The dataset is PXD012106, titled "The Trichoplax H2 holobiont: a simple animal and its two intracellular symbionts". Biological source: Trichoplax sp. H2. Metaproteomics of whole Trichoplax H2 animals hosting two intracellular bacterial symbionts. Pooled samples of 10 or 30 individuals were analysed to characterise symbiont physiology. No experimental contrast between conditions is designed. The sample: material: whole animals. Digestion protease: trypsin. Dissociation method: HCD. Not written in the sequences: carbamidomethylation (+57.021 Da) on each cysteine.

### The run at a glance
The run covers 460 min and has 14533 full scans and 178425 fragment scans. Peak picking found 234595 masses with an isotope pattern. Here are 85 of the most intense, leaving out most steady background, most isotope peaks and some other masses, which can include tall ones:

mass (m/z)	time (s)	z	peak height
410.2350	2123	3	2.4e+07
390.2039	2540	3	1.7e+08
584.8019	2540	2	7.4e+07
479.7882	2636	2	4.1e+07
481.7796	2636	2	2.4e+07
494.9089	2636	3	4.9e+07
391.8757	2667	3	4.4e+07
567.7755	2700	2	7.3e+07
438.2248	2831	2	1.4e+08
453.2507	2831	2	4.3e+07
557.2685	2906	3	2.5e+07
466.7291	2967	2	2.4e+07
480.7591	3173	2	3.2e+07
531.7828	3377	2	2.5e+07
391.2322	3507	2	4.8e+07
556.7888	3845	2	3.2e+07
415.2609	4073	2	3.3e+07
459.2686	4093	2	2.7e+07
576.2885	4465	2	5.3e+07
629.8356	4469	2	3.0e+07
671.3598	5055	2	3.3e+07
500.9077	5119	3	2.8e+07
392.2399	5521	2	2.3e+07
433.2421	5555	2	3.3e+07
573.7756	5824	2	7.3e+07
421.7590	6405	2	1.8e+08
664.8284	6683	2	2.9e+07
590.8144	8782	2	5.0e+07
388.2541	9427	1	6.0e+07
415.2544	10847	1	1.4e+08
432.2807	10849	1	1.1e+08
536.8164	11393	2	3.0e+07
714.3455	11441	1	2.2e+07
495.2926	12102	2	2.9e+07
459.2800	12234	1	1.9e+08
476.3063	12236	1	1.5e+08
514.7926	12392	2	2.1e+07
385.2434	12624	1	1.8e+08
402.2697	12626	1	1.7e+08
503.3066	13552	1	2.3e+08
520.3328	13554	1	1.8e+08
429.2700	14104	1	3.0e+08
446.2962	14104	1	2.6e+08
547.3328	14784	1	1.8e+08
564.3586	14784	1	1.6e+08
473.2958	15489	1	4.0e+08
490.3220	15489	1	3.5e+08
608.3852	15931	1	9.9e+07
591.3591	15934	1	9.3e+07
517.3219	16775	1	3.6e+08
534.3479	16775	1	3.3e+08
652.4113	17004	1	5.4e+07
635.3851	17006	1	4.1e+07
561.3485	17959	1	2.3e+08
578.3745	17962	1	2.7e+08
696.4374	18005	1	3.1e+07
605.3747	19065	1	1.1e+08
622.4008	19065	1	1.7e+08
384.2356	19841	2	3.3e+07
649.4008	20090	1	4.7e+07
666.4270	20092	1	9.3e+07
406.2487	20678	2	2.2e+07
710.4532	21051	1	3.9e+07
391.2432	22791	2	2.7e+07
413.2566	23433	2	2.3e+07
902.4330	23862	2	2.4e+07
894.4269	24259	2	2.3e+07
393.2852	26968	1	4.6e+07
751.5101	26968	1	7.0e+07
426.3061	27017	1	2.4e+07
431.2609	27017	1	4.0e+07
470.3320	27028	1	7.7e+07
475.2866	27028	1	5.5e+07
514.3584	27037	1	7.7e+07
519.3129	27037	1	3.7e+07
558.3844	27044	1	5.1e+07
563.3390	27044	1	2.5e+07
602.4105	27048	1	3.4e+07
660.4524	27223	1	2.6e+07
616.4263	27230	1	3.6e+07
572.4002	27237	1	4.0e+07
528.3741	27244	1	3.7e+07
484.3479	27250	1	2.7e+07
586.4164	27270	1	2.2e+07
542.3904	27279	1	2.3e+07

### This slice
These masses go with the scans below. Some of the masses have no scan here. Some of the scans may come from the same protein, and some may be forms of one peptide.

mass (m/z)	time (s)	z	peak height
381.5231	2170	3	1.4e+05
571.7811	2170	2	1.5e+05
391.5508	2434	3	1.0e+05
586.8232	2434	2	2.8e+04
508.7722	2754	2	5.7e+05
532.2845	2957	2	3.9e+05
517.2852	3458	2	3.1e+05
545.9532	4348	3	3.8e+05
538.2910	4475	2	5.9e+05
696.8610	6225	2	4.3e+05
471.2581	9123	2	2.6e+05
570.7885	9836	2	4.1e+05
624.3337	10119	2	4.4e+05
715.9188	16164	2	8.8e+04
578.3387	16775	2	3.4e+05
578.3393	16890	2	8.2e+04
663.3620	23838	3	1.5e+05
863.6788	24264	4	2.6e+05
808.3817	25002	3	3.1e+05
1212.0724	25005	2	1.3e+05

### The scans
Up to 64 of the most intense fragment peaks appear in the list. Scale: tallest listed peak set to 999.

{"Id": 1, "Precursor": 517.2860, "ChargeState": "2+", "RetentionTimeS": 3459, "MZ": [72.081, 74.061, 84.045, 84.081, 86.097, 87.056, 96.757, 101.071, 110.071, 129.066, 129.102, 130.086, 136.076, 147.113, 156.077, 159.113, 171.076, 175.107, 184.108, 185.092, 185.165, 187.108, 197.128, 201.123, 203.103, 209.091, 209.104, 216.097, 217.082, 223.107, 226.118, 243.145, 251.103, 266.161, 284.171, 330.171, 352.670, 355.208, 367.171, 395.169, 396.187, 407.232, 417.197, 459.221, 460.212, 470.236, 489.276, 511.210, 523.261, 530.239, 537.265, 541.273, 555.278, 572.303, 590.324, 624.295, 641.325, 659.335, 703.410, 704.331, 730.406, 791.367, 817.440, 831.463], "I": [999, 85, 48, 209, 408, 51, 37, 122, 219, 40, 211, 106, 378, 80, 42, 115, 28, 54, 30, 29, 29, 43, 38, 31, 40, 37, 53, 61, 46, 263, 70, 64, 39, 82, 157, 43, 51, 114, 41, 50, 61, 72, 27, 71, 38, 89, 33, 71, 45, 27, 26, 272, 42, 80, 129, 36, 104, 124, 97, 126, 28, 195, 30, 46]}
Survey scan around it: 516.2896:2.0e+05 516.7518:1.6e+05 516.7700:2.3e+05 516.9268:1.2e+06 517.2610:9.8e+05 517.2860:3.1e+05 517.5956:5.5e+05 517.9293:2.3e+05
Candidate sequences:
1) TTQITTNVR	0.98
Source protein: Uncharacterized protein (TRIADDRAFT_59528, B3S5W2, Trichoplax adhaerens)
Peak assignments:
  72.08 immonium V
  74.06 a1
  84.05 immonium Q-NH3
  86.10 immonium L/I
  87.06 immonium N
  101.07 immonium Q
  175.11 a2
  185.09 b2-H2O
  203.10 b2
  407.23 y7-H2O++
  489.28 y4
  590.32 y5
  703.41 y6
  831.46 y7
Looks chimeric with: NKTDISVSYADAHK, 3+, precursor 516.93. Ions: y1 147.11, b2 243.15, y2 284.17, y3 355.21, b4 459.22, y4 470.24, y5 541.27, b5 572.30, b6 659.34, y6 704.33, y7 791.37

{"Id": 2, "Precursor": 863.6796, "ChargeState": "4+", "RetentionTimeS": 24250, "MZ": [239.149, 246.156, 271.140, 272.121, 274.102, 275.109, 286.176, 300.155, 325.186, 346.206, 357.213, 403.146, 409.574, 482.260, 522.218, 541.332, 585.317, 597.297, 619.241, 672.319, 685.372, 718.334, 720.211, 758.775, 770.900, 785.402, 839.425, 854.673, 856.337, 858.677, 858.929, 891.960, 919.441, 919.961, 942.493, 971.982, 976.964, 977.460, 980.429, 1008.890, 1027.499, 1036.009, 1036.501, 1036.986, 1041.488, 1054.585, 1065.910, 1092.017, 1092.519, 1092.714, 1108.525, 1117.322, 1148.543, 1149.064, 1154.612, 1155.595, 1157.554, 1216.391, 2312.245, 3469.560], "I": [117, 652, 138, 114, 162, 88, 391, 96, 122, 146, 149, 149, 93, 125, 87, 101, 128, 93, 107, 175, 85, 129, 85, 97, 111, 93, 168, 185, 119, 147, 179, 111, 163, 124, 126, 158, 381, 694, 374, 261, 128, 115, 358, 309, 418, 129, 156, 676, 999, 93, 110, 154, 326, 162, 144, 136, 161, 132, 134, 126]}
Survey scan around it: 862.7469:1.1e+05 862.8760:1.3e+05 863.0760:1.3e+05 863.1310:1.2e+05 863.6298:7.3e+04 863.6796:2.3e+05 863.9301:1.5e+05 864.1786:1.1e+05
Candidate sequences:
1) VN(+0.98)GVIKDLDEALTEDCTLELLKFDNEEAQK via the M+1 peak	0.50
2) VNGVIKDLDEALTEDCTLELLKFDNEEAQK via the M+2 peak	0.40
Either deamidation, or the instrument picked a heavier isotope.
Source protein: threonine--tRNA ligase (TRIADDRAFT_50865, B3S7Z1, Trichoplax adhaerens)
Peak assignments under the best match:
  272.12 b3
  286.18 internal-ALT
  346.21 y3
  357.21 internal-IKD
  685.37 b13++
  718.33 y6
  839.43 y14++
  858.93 precursor-H2O++++
  919.44 y15++
  976.96 y16++
  977.46 y16++ M+1
  980.43 y8
  1027.50 y26+++
  1041.49 y17++
  1092.02 y18++
  1092.52 y18++ M+1
  1108.53 y9
  1148.54 y19++
  1155.60 b11

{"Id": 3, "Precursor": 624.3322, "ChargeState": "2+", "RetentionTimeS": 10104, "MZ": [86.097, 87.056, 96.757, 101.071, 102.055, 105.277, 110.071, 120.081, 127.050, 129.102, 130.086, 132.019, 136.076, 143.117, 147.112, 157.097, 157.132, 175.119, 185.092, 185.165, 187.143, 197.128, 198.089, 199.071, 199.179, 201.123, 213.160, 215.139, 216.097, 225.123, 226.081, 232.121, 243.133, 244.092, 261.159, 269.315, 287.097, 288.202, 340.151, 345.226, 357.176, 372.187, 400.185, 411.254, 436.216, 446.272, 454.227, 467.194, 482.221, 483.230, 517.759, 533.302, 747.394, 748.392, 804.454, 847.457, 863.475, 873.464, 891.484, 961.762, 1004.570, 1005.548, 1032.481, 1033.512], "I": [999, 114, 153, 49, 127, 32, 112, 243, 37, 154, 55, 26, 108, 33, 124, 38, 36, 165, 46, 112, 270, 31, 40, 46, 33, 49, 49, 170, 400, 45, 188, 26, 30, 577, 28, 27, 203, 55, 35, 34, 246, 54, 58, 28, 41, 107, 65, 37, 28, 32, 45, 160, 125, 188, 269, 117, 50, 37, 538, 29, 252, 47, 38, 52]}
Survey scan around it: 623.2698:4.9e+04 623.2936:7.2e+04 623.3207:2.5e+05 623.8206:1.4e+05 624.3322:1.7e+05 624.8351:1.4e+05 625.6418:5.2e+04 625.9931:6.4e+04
Candidate sequences:
1) NELSGTLSGLTR	0.98
Source protein: threonine--tRNA ligase (TRIADDRAFT_50865, B3S7Z1, Trichoplax adhaerens)
Peak assignments:
  86.10 immonium L/I
  87.06 a1
  102.06 immonium E
  175.12 y1
  187.14 internal-TL-CO
  197.13 internal-TL-H2O
  201.12 internal-LS
  215.14 internal-TL
  216.10 a2
  225.12 internal-EL-H2O
  226.08 b2-H2O
  243.13 internal-EL
  244.09 b2
  340.15 b3-NH3
  357.18 b3
  446.27 y4
  533.30 y5
  804.45 y8
  891.48 y9
  1004.57 y10

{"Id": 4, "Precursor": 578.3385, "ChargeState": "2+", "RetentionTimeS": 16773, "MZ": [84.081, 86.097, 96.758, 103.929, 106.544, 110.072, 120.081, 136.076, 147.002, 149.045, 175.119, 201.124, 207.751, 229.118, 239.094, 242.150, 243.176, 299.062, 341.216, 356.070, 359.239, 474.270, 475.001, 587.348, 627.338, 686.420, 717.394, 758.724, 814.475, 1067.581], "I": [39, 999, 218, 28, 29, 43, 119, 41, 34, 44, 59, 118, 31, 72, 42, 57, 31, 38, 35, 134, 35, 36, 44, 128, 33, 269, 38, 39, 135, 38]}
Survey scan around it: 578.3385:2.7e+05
Candidate sequences:
1) IDIQVLDALR	0.99
Source protein: threonine--tRNA ligase (TRIADDRAFT_50865, B3S7Z1, Trichoplax adhaerens)
Peak assignments:
  86.10 immonium L/I
  175.12 y1
  201.12 a2
  229.12 b2
  242.15 internal-IQ
  341.22 internal-IQV
  359.24 y3
  474.27 y4
  587.35 y5
  686.42 y6
  814.48 y7

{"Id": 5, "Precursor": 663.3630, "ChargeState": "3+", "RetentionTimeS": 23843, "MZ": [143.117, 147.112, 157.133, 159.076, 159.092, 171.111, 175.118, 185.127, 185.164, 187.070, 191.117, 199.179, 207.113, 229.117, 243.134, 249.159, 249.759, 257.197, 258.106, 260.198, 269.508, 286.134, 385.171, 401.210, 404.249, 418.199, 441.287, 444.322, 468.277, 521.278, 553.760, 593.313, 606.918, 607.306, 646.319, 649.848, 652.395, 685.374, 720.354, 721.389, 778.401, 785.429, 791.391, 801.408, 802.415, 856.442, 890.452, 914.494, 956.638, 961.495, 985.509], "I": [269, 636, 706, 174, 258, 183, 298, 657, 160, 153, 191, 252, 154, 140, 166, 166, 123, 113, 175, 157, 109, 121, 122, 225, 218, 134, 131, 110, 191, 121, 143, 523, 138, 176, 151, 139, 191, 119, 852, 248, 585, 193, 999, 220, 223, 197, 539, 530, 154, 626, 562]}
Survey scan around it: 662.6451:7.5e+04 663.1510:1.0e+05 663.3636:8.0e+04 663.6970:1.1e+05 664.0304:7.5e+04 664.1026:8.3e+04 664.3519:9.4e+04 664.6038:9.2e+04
Candidate sequences:
1) IAFDPTGVLLAVASNDGSIK	0.99
Source protein: Uncharacterized protein (TRIADDRAFT_31080, B3S8M3, Trichoplax adhaerens)
Peak assignments:
  143.12 internal-AV-CO
  147.11 y1
  157.13 a2
  159.08 internal-TG
  171.11 internal-AV
  185.13 b2
  260.20 y2
  404.25 y4
  468.28 internal-PTGVL
  720.35 y7
  791.39 y8
  801.41 b8
  802.42 b8 M+1
  890.45 y9
  914.49 b9
  961.50 y10

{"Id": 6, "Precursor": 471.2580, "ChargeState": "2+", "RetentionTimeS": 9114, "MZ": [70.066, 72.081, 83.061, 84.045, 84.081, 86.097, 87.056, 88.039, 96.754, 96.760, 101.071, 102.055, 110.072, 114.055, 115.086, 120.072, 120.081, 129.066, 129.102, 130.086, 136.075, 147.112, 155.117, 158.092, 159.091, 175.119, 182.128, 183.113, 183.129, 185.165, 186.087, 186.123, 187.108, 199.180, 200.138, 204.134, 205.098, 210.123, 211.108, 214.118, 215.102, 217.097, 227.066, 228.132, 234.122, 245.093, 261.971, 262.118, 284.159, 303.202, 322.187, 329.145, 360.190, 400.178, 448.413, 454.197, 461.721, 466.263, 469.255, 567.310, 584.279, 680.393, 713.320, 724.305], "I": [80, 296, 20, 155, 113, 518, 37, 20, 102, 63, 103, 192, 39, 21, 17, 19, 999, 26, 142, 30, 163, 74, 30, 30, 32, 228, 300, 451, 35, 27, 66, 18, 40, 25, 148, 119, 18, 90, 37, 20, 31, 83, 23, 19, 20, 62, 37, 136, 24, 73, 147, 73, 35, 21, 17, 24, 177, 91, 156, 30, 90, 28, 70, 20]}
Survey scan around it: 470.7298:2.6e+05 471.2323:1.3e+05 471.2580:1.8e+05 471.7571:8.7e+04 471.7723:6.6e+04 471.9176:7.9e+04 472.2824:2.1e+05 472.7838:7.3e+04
Candidate sequences:
1) FNLTYVGK	0.99
Source protein: threonine--tRNA ligase (TRIADDRAFT_50865, B3S7Z1, Trichoplax adhaerens)
Peak assignments:
  72.08 immonium V
  84.08 immonium K-NH3
  86.10 immonium L/I
  87.06 immonium N
  120.08 immonium F
  129.10 y1-H2O
  130.09 y1-NH3
  136.08 immonium Y
  147.11 y1
  186.12 y2-H2O
  187.11 y2-NH3
  200.14 internal-NL-CO
  204.13 y2
  228.13 internal-NL
  234.12 a2
  245.09 b2-NH3
  262.12 b2
  284.16 y5++
  303.20 y3
  466.26 y4
  567.31 y5
  680.39 y6

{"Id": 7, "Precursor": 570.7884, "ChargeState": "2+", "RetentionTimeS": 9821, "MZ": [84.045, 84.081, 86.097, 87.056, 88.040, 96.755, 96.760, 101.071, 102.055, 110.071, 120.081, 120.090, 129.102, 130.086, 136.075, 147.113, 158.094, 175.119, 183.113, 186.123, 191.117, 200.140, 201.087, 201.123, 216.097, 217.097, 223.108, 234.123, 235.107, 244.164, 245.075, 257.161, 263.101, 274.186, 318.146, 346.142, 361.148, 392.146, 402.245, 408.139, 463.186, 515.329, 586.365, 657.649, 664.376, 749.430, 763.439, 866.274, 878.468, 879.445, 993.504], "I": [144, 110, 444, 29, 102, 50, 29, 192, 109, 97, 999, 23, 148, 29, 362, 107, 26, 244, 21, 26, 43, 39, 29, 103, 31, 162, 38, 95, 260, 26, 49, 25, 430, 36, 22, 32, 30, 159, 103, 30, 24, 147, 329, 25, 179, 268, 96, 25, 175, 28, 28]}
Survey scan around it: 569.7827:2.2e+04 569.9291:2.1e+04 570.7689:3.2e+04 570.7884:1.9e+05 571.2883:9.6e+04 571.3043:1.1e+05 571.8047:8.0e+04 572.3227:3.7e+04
Candidate sequences:
1) FDEYALQVR	0.99
Source protein: threonine--tRNA ligase (TRIADDRAFT_50865, B3S7Z1, Trichoplax adhaerens)
Peak assignments:
  84.05 immonium E-H2O
  86.10 immonium L/I
  88.04 immonium D
  101.07 immonium Q
  102.06 immonium E
  120.08 immonium F
  136.08 immonium Y
  158.09 y1-NH3
  175.12 y1
  235.11 a2
  245.08 internal-DE
  257.16 y2-NH3
  263.10 b2
  274.19 y2
  392.15 b3
  402.25 y3
  408.14 internal-DEY
  515.33 y4
  586.37 y5
  749.43 y6
  878.47 y7
  993.50 y8

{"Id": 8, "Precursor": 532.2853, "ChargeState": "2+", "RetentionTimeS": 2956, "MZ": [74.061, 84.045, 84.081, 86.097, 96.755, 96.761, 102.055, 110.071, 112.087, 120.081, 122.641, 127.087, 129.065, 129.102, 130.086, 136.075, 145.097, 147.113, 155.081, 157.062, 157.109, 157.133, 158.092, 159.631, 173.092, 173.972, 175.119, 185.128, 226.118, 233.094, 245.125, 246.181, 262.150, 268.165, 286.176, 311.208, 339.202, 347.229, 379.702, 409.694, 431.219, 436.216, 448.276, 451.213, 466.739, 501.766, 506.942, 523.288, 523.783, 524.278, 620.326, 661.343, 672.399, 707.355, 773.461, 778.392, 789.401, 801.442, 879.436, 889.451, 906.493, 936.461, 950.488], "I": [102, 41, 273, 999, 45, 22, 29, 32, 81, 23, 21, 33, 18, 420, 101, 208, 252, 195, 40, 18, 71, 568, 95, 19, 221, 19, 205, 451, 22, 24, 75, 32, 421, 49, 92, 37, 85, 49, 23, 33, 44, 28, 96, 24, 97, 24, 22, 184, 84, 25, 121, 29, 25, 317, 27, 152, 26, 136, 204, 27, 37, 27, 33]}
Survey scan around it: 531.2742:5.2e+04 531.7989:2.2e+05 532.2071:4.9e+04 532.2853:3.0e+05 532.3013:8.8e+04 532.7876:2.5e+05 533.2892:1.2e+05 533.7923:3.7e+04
Candidate sequences:
1) LATASGDTTVK	0.99
Source protein: Uncharacterized protein (TRIADDRAFT_31080, B3S8M3, Trichoplax adhaerens)
Peak assignments:
  74.06 immonium T
  84.08 immonium K-NH3
  86.10 immonium L/I
  129.10 y1-H2O
  130.09 y1-NH3
  145.10 internal-AT-CO
  147.11 y1
  155.08 internal-AT-H2O
  157.13 a2
  173.09 internal-AT
  185.13 b2
  246.18 y2
  268.17 b3-H2O
  286.18 b3
  339.20 b4-H2O
  347.23 y3
  431.22 y9-H2O++
  448.28 y4
  466.74 y10-H2O++
  620.33 y6
  707.36 y7
  778.39 y8
  879.44 y9

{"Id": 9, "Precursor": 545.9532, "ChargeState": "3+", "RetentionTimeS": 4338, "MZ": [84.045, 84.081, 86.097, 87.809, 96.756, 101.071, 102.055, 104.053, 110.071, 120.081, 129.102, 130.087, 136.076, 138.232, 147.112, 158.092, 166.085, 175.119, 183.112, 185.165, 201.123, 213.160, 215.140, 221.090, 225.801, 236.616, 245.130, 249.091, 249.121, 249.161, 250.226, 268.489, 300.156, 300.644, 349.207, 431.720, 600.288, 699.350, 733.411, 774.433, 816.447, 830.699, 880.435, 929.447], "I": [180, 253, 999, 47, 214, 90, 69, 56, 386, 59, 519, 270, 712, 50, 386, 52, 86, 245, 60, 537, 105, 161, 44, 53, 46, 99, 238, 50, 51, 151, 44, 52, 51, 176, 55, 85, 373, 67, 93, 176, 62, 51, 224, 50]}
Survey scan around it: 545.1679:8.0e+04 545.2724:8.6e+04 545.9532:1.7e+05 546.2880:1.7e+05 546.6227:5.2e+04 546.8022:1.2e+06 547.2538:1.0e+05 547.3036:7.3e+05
Candidate sequences:
1) SRNNQVYGEQTIVK	0.90
Source protein: threonine--tRNA ligase (TRIADDRAFT_50865, B3S7Z1, Trichoplax adhaerens)
Peak assignments:
  84.05 immonium E-H2O
  84.08 immonium K-NH3
  86.10 immonium L/I
  101.07 immonium Q
  102.06 immonium E
  129.10 y1-H2O
  130.09 y1-NH3
  136.08 immonium Y
  147.11 y1
  185.17 internal-IV-CO
  213.16 internal-IV
  215.14 internal-TI
  221.09 internal-YG
  236.62 b4++
  300.64 b5++
  600.29 b5
  699.35 b6
  774.43 y7

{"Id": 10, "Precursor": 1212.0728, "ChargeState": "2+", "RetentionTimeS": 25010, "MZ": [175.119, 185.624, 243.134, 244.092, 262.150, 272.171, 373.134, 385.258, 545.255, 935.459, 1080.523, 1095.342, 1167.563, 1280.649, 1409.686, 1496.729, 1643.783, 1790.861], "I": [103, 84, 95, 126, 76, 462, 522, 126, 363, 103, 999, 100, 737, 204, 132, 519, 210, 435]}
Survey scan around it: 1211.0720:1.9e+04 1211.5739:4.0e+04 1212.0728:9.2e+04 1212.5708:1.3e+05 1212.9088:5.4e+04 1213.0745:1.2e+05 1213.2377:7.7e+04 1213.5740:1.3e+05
Candidate sequences:
1) DQELFFFSELSPGSCFFLPR	0.99
Source protein: threonine--tRNA ligase (TRIADDRAFT_50865, B3S7Z1, Trichoplax adhaerens)
Peak assignments:
  175.12 y1
  243.13 internal-EL
  244.09 b2
  272.17 y2
  373.13 b3
  385.26 y3
  1080.52 y9
  1167.56 y10
  1280.65 y11
  1409.69 y12
  1496.73 y13
  1643.78 y14
  1790.86 y15

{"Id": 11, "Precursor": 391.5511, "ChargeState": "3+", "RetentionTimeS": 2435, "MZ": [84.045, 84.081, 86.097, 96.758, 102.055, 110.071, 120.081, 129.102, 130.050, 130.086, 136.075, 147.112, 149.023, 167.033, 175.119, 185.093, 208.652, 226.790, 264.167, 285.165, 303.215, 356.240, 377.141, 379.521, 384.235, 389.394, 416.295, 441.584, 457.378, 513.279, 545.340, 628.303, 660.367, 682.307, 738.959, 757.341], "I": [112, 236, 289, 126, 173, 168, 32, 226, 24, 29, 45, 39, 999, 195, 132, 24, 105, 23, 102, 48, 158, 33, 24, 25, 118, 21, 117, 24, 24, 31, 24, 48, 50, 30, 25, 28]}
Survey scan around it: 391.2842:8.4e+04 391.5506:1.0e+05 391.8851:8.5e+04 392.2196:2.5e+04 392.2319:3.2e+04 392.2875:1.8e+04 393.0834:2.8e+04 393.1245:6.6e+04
Candidate sequences:
1) RNLEDEIKR	0.99
Source protein: RecF/RecN/SMC N-terminal domain-containing protein (TRIADDRAFT_61013, B3S9S7, Trichoplax adhaerens)
Peak assignments:
  84.05 immonium E-H2O
  84.08 immonium K-NH3
  86.10 immonium L/I
  102.06 immonium E
  175.12 y1
  208.65 y3++
  264.17 y4-H2O++
  303.22 y2
  356.24 a3
  384.24 b3
  416.30 y3
  513.28 b4
  545.34 y4
  628.30 b5
  660.37 y5
  757.34 b6

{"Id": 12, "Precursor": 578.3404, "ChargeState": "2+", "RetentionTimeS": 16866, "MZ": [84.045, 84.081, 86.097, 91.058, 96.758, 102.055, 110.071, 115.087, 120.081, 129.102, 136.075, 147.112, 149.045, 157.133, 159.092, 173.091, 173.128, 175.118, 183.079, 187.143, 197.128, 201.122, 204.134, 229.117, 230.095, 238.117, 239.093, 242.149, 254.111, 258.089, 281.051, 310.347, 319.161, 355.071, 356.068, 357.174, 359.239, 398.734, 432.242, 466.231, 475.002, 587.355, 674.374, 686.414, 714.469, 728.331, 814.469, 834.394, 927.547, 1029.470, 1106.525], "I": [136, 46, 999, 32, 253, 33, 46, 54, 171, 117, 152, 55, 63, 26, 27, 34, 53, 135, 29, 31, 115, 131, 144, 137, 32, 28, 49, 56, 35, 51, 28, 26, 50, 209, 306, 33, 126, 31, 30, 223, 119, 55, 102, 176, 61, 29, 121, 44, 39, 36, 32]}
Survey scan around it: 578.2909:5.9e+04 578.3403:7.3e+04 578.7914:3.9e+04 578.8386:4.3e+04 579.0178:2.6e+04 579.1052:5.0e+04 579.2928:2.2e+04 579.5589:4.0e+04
The same precursor as scan 4, but 2 min later. Shared peaks include scan 4's b2, y1, y3, y5, y6 and y7.
Candidate sequences:
1) IDIQVLDALR	0.99
Source protein: threonine--tRNA ligase (TRIADDRAFT_50865, B3S7Z1, Trichoplax adhaerens)
Peak assignments:
  84.05 immonium Q-NH3
  86.10 immonium L/I
  175.12 y1
  201.12 a2
  229.12 b2
  357.17 internal-DIQ
  359.24 y3
  398.73 y7-H2O++
  587.36 y5
  686.41 y6
  814.47 y7
  927.55 y8

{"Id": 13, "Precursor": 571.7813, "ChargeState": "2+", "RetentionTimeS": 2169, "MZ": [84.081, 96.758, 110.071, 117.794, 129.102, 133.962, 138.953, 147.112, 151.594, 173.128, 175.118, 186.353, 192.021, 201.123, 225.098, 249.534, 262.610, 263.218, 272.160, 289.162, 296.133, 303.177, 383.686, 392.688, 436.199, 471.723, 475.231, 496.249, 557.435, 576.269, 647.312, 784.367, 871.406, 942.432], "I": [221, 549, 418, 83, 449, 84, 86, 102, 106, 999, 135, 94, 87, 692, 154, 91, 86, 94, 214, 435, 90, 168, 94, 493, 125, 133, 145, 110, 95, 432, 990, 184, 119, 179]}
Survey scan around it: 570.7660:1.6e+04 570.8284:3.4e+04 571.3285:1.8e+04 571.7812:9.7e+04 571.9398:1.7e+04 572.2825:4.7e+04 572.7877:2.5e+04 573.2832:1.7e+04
Candidate sequences:
1) SLASHATGENR	0.99
Source protein: Uncharacterized protein (TRIADDRAFT_31080, B3S8M3, Trichoplax adhaerens)
Peak assignments:
  110.07 immonium H
  173.13 a2
  175.12 y1
  201.12 b2
  225.10 internal-SH
  272.16 b3
  289.16 y2
  296.13 internal-ASH
  383.69 y7-H2O++
  392.69 y7++
  436.20 y8++
  471.72 y9++
  475.23 y4
  496.25 b5
  576.27 y5
  647.31 y6
  784.37 y7
  871.41 y8
  942.43 y9

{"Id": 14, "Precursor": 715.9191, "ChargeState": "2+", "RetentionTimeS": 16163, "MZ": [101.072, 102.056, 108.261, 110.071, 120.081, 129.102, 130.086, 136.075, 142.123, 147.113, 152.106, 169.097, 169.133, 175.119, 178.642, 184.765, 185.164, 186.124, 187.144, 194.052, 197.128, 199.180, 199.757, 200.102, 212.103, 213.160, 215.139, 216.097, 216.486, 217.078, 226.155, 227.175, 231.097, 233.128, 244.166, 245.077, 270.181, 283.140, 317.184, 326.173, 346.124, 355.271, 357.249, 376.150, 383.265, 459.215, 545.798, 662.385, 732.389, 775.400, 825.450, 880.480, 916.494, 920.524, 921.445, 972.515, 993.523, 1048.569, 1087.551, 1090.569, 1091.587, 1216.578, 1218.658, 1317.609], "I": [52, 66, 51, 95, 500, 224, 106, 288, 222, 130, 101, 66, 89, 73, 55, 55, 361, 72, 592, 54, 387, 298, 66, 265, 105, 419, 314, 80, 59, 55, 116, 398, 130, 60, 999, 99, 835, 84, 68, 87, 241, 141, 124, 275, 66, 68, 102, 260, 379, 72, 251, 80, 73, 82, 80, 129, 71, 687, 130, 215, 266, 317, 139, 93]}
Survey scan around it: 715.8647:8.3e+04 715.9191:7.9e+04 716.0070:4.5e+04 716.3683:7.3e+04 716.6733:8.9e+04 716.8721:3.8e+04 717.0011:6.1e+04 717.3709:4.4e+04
Candidate sequences:
1) VLGLPANTILEYK	0.90
Source protein: EIF-4F 25 kDa subunit (TRIADDRAFT_52187, B3RM04, Trichoplax adhaerens)
Peak assignments:
  102.06 immonium E
  129.10 y1-H2O
  130.09 y1-NH3
  136.08 immonium Y
  147.11 y1
  185.16 a2
  213.16 b2
  270.18 b3
  283.14 internal-PAN
  355.27 a4
  383.27 b4
  880.48 y7
  1048.57 y9
Looks chimeric with: LTEDFYGTFLPK, 2+, precursor 715.86. Ions: b2 215.14, y2 244.17, y3 357.25, y6 662.39, y7 825.45, y8 972.52, y9 1087.55

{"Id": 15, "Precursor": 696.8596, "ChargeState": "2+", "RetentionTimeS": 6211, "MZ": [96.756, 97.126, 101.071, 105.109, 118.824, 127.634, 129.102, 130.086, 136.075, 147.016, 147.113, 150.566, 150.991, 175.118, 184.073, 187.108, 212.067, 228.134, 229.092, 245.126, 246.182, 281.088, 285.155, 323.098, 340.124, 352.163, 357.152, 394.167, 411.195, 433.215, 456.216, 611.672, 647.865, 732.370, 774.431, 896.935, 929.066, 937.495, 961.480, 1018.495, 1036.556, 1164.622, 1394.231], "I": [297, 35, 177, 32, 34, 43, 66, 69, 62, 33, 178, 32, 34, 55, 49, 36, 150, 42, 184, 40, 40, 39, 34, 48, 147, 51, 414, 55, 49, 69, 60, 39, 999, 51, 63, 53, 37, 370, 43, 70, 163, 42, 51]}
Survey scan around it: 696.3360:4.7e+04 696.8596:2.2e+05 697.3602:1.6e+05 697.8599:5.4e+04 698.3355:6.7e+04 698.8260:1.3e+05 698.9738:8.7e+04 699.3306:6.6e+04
Against scan 9, this peptide measures about 243.13 Da lighter. The peaks in common include that scan's y1 and y7. Moved by the same mass: that scan's b5 to 357.15 (b3 here), b6 to 456.22 (b4 here).
Candidate sequences:
1) NNQVYGEQTIVK	0.99
Source protein: threonine--tRNA ligase (TRIADDRAFT_50865, B3S7Z1, Trichoplax adhaerens)
Peak assignments:
  101.07 immonium Q
  129.10 y1-H2O
  130.09 y1-NH3
  136.08 immonium Y
  147.11 y1
  212.07 b2-NH3
  228.13 internal-QV
  229.09 b2
  246.18 y2
  340.12 b3-NH3
  357.15 b3
  456.22 b4
  774.43 y7
  937.50 y8
  1036.56 y9
  1164.62 y10

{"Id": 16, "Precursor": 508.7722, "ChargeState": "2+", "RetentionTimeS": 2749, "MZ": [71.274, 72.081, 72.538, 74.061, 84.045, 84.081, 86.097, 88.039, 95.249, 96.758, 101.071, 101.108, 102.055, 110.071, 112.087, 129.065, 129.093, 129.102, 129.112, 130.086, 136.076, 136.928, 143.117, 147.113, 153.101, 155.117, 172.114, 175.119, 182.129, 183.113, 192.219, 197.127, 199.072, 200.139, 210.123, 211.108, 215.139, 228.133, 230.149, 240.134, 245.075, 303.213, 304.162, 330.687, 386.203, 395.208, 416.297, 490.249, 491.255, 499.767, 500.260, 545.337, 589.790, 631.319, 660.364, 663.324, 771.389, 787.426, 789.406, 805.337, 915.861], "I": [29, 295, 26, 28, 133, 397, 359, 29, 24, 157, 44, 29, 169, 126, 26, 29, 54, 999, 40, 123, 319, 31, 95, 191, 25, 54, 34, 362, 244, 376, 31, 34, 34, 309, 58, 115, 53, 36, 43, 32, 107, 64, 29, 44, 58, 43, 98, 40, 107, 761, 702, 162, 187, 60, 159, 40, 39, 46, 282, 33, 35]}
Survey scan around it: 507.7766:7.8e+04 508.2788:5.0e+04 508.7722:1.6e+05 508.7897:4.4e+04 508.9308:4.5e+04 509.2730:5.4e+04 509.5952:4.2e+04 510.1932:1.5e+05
Compared with scan 11, the neutral mass is about 156.10 Da lighter. The peaks in common include scan 11's y1, y2, y3, y4 and y5. Shifted by that mass: that scan's b3 to 228.13 (b2 here).
Candidate sequences:
1) NLEDEIKR	0.99
Source protein: RecF/RecN/SMC N-terminal domain-containing protein (TRIADDRAFT_61013, B3S9S7, Trichoplax adhaerens)
Peak assignments:
  84.05 immonium E-H2O
  84.08 immonium K-NH3
  86.10 immonium L/I
  88.04 immonium D
  101.11 immonium K
  102.06 immonium E
  112.09 immonium R-NH3
  129.11 immonium R
  175.12 y1
  200.14 a2
  210.12 b2-H2O
  211.11 b2-NH3
  228.13 b2
  245.08 internal-ED
  303.21 y2
  330.69 y5++
  386.20 y6-H2O++
  395.21 y6++
  416.30 y3
  499.77 precursor-H2O++
  500.26 precursor-NH3++
  545.34 y4
  660.36 y5
  771.39 y6-H2O
  789.41 y6

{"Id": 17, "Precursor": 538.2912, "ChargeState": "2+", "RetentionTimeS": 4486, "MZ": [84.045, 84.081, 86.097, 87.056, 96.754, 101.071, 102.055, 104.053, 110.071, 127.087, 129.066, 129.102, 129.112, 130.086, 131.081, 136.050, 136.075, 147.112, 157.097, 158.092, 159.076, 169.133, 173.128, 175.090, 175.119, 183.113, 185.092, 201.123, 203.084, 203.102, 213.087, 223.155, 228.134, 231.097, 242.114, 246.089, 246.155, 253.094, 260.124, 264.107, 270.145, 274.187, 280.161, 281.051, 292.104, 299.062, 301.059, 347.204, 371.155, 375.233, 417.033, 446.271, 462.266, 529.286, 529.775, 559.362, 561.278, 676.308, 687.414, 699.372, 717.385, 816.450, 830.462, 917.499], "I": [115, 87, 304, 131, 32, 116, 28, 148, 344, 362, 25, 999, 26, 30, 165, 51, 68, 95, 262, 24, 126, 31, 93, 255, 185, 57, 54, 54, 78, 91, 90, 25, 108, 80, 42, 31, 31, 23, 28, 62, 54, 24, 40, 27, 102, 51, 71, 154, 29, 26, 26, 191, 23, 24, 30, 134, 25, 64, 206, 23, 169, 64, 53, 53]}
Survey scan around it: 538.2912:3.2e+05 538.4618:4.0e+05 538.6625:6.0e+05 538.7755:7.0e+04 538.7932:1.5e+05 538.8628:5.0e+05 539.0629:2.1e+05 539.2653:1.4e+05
Candidate sequences:
1) SATEQLVTAR	0.99
Source protein: EIF-4F 25 kDa subunit (TRIADDRAFT_52187, B3RM04, Trichoplax adhaerens)
Peak assignments:
  84.05 immonium E-H2O
  86.10 immonium L/I
  101.07 immonium Q
  102.06 immonium E
  129.11 immonium R
  131.08 a2
  158.09 y1-NH3
  159.08 b2
  175.12 y1
  242.11 b3-H2O
  246.16 y2
  260.12 b3
  347.20 y3
  371.16 b4-H2O
  446.27 y4
  529.29 precursor-H2O++
  529.78 precursor-NH3++
  559.36 y5
  687.41 y6
  816.45 y7
  917.50 y8
Looks chimeric with: GVAM(+15.99)NPVDHPHGGGNHQHIGTPSTVR, 5+, precursor 538.46. Ions: b2 157.10, b3 228.13, y2 274.19, y3 375.23, y4 462.27, y7 717.39

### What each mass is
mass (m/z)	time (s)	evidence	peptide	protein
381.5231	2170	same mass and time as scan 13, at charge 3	SLASHATGENR	Uncharacterized protein (B3S8M3)
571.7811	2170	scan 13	SLASHATGENR	Uncharacterized protein (B3S8M3)
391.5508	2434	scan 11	RNLEDEIKR	RecF/RecN/SMC N-terminal domain-containing protein (B3S9S7)
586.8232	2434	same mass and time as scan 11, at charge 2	RNLEDEIKR	RecF/RecN/SMC N-terminal domain-containing protein (B3S9S7)
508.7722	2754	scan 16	NLEDEIKR	RecF/RecN/SMC N-terminal domain-containing protein (B3S9S7)
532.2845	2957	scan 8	LATASGDTTVK	Uncharacterized protein (B3S8M3)
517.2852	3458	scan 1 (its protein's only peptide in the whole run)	TTQITTNVR	Uncharacterized protein (B3S5W2) (rests on one peptide)
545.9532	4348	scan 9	SRNNQVYGEQTIVK	threonine--tRNA ligase (B3S7Z1)
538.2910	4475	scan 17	SATEQLVTAR	EIF-4F 25 kDa subunit (B3RM04)
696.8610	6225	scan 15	NNQVYGEQTIVK	threonine--tRNA ligase (B3S7Z1)
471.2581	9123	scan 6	FNLTYVGK	threonine--tRNA ligase (B3S7Z1)
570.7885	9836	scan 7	FDEYALQVR	threonine--tRNA ligase (B3S7Z1)
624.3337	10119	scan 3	NELSGTLSGLTR	threonine--tRNA ligase (B3S7Z1)
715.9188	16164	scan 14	VLGLPANTILEYK	EIF-4F 25 kDa subunit (B3RM04)
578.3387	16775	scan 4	IDIQVLDALR	threonine--tRNA ligase (B3S7Z1)
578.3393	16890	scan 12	IDIQVLDALR	threonine--tRNA ligase (B3S7Z1)
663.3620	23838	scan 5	IAFDPTGVLLAVASNDGSIK	Uncharacterized protein (B3S8M3)
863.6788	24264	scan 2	VN(+0.98)GVIKDLDEALTEDCTLELLKFDNEEAQK via the M+1 peak (uncertain)	threonine--tRNA ligase (B3S7Z1)
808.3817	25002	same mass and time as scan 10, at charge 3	DQELFFFSELSPGSCFFLPR	threonine--tRNA ligase (B3S7Z1)
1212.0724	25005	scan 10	DQELFFFSELSPGSCFFLPR	threonine--tRNA ligase (B3S7Z1)

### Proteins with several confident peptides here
- Scans 2, 3, 4, 6, 7, 9, 10, 12 and 15: 8 peptides of threonine--tRNA ligase (TRIADDRAFT_50865, B3S7Z1, Trichoplax adhaerens). These scans cover residues 81-110, 288-307, 402-413, 503-512, 530-537, 589-597 and 649-662 of its 680 residues.
- Scans 5, 8 and 13: 3 peptides of Uncharacterized protein (TRIADDRAFT_31080, B3S8M3, Trichoplax adhaerens). These scans cover residues 189-199, 306-316 and 465-484 of its 528 residues.
- Scans 11 and 16: 2 peptides of RecF/RecN/SMC N-terminal domain-containing protein (TRIADDRAFT_61013, B3S9S7, Trichoplax adhaerens). These scans cover residues 241-249 of its 830 residues.
- Scans 14 and 17: 2 peptides of EIF-4F 25 kDa subunit (TRIADDRAFT_52187, B3RM04, Trichoplax adhaerens). These scans cover residues 170-179 and 187-199 of its 225 residues.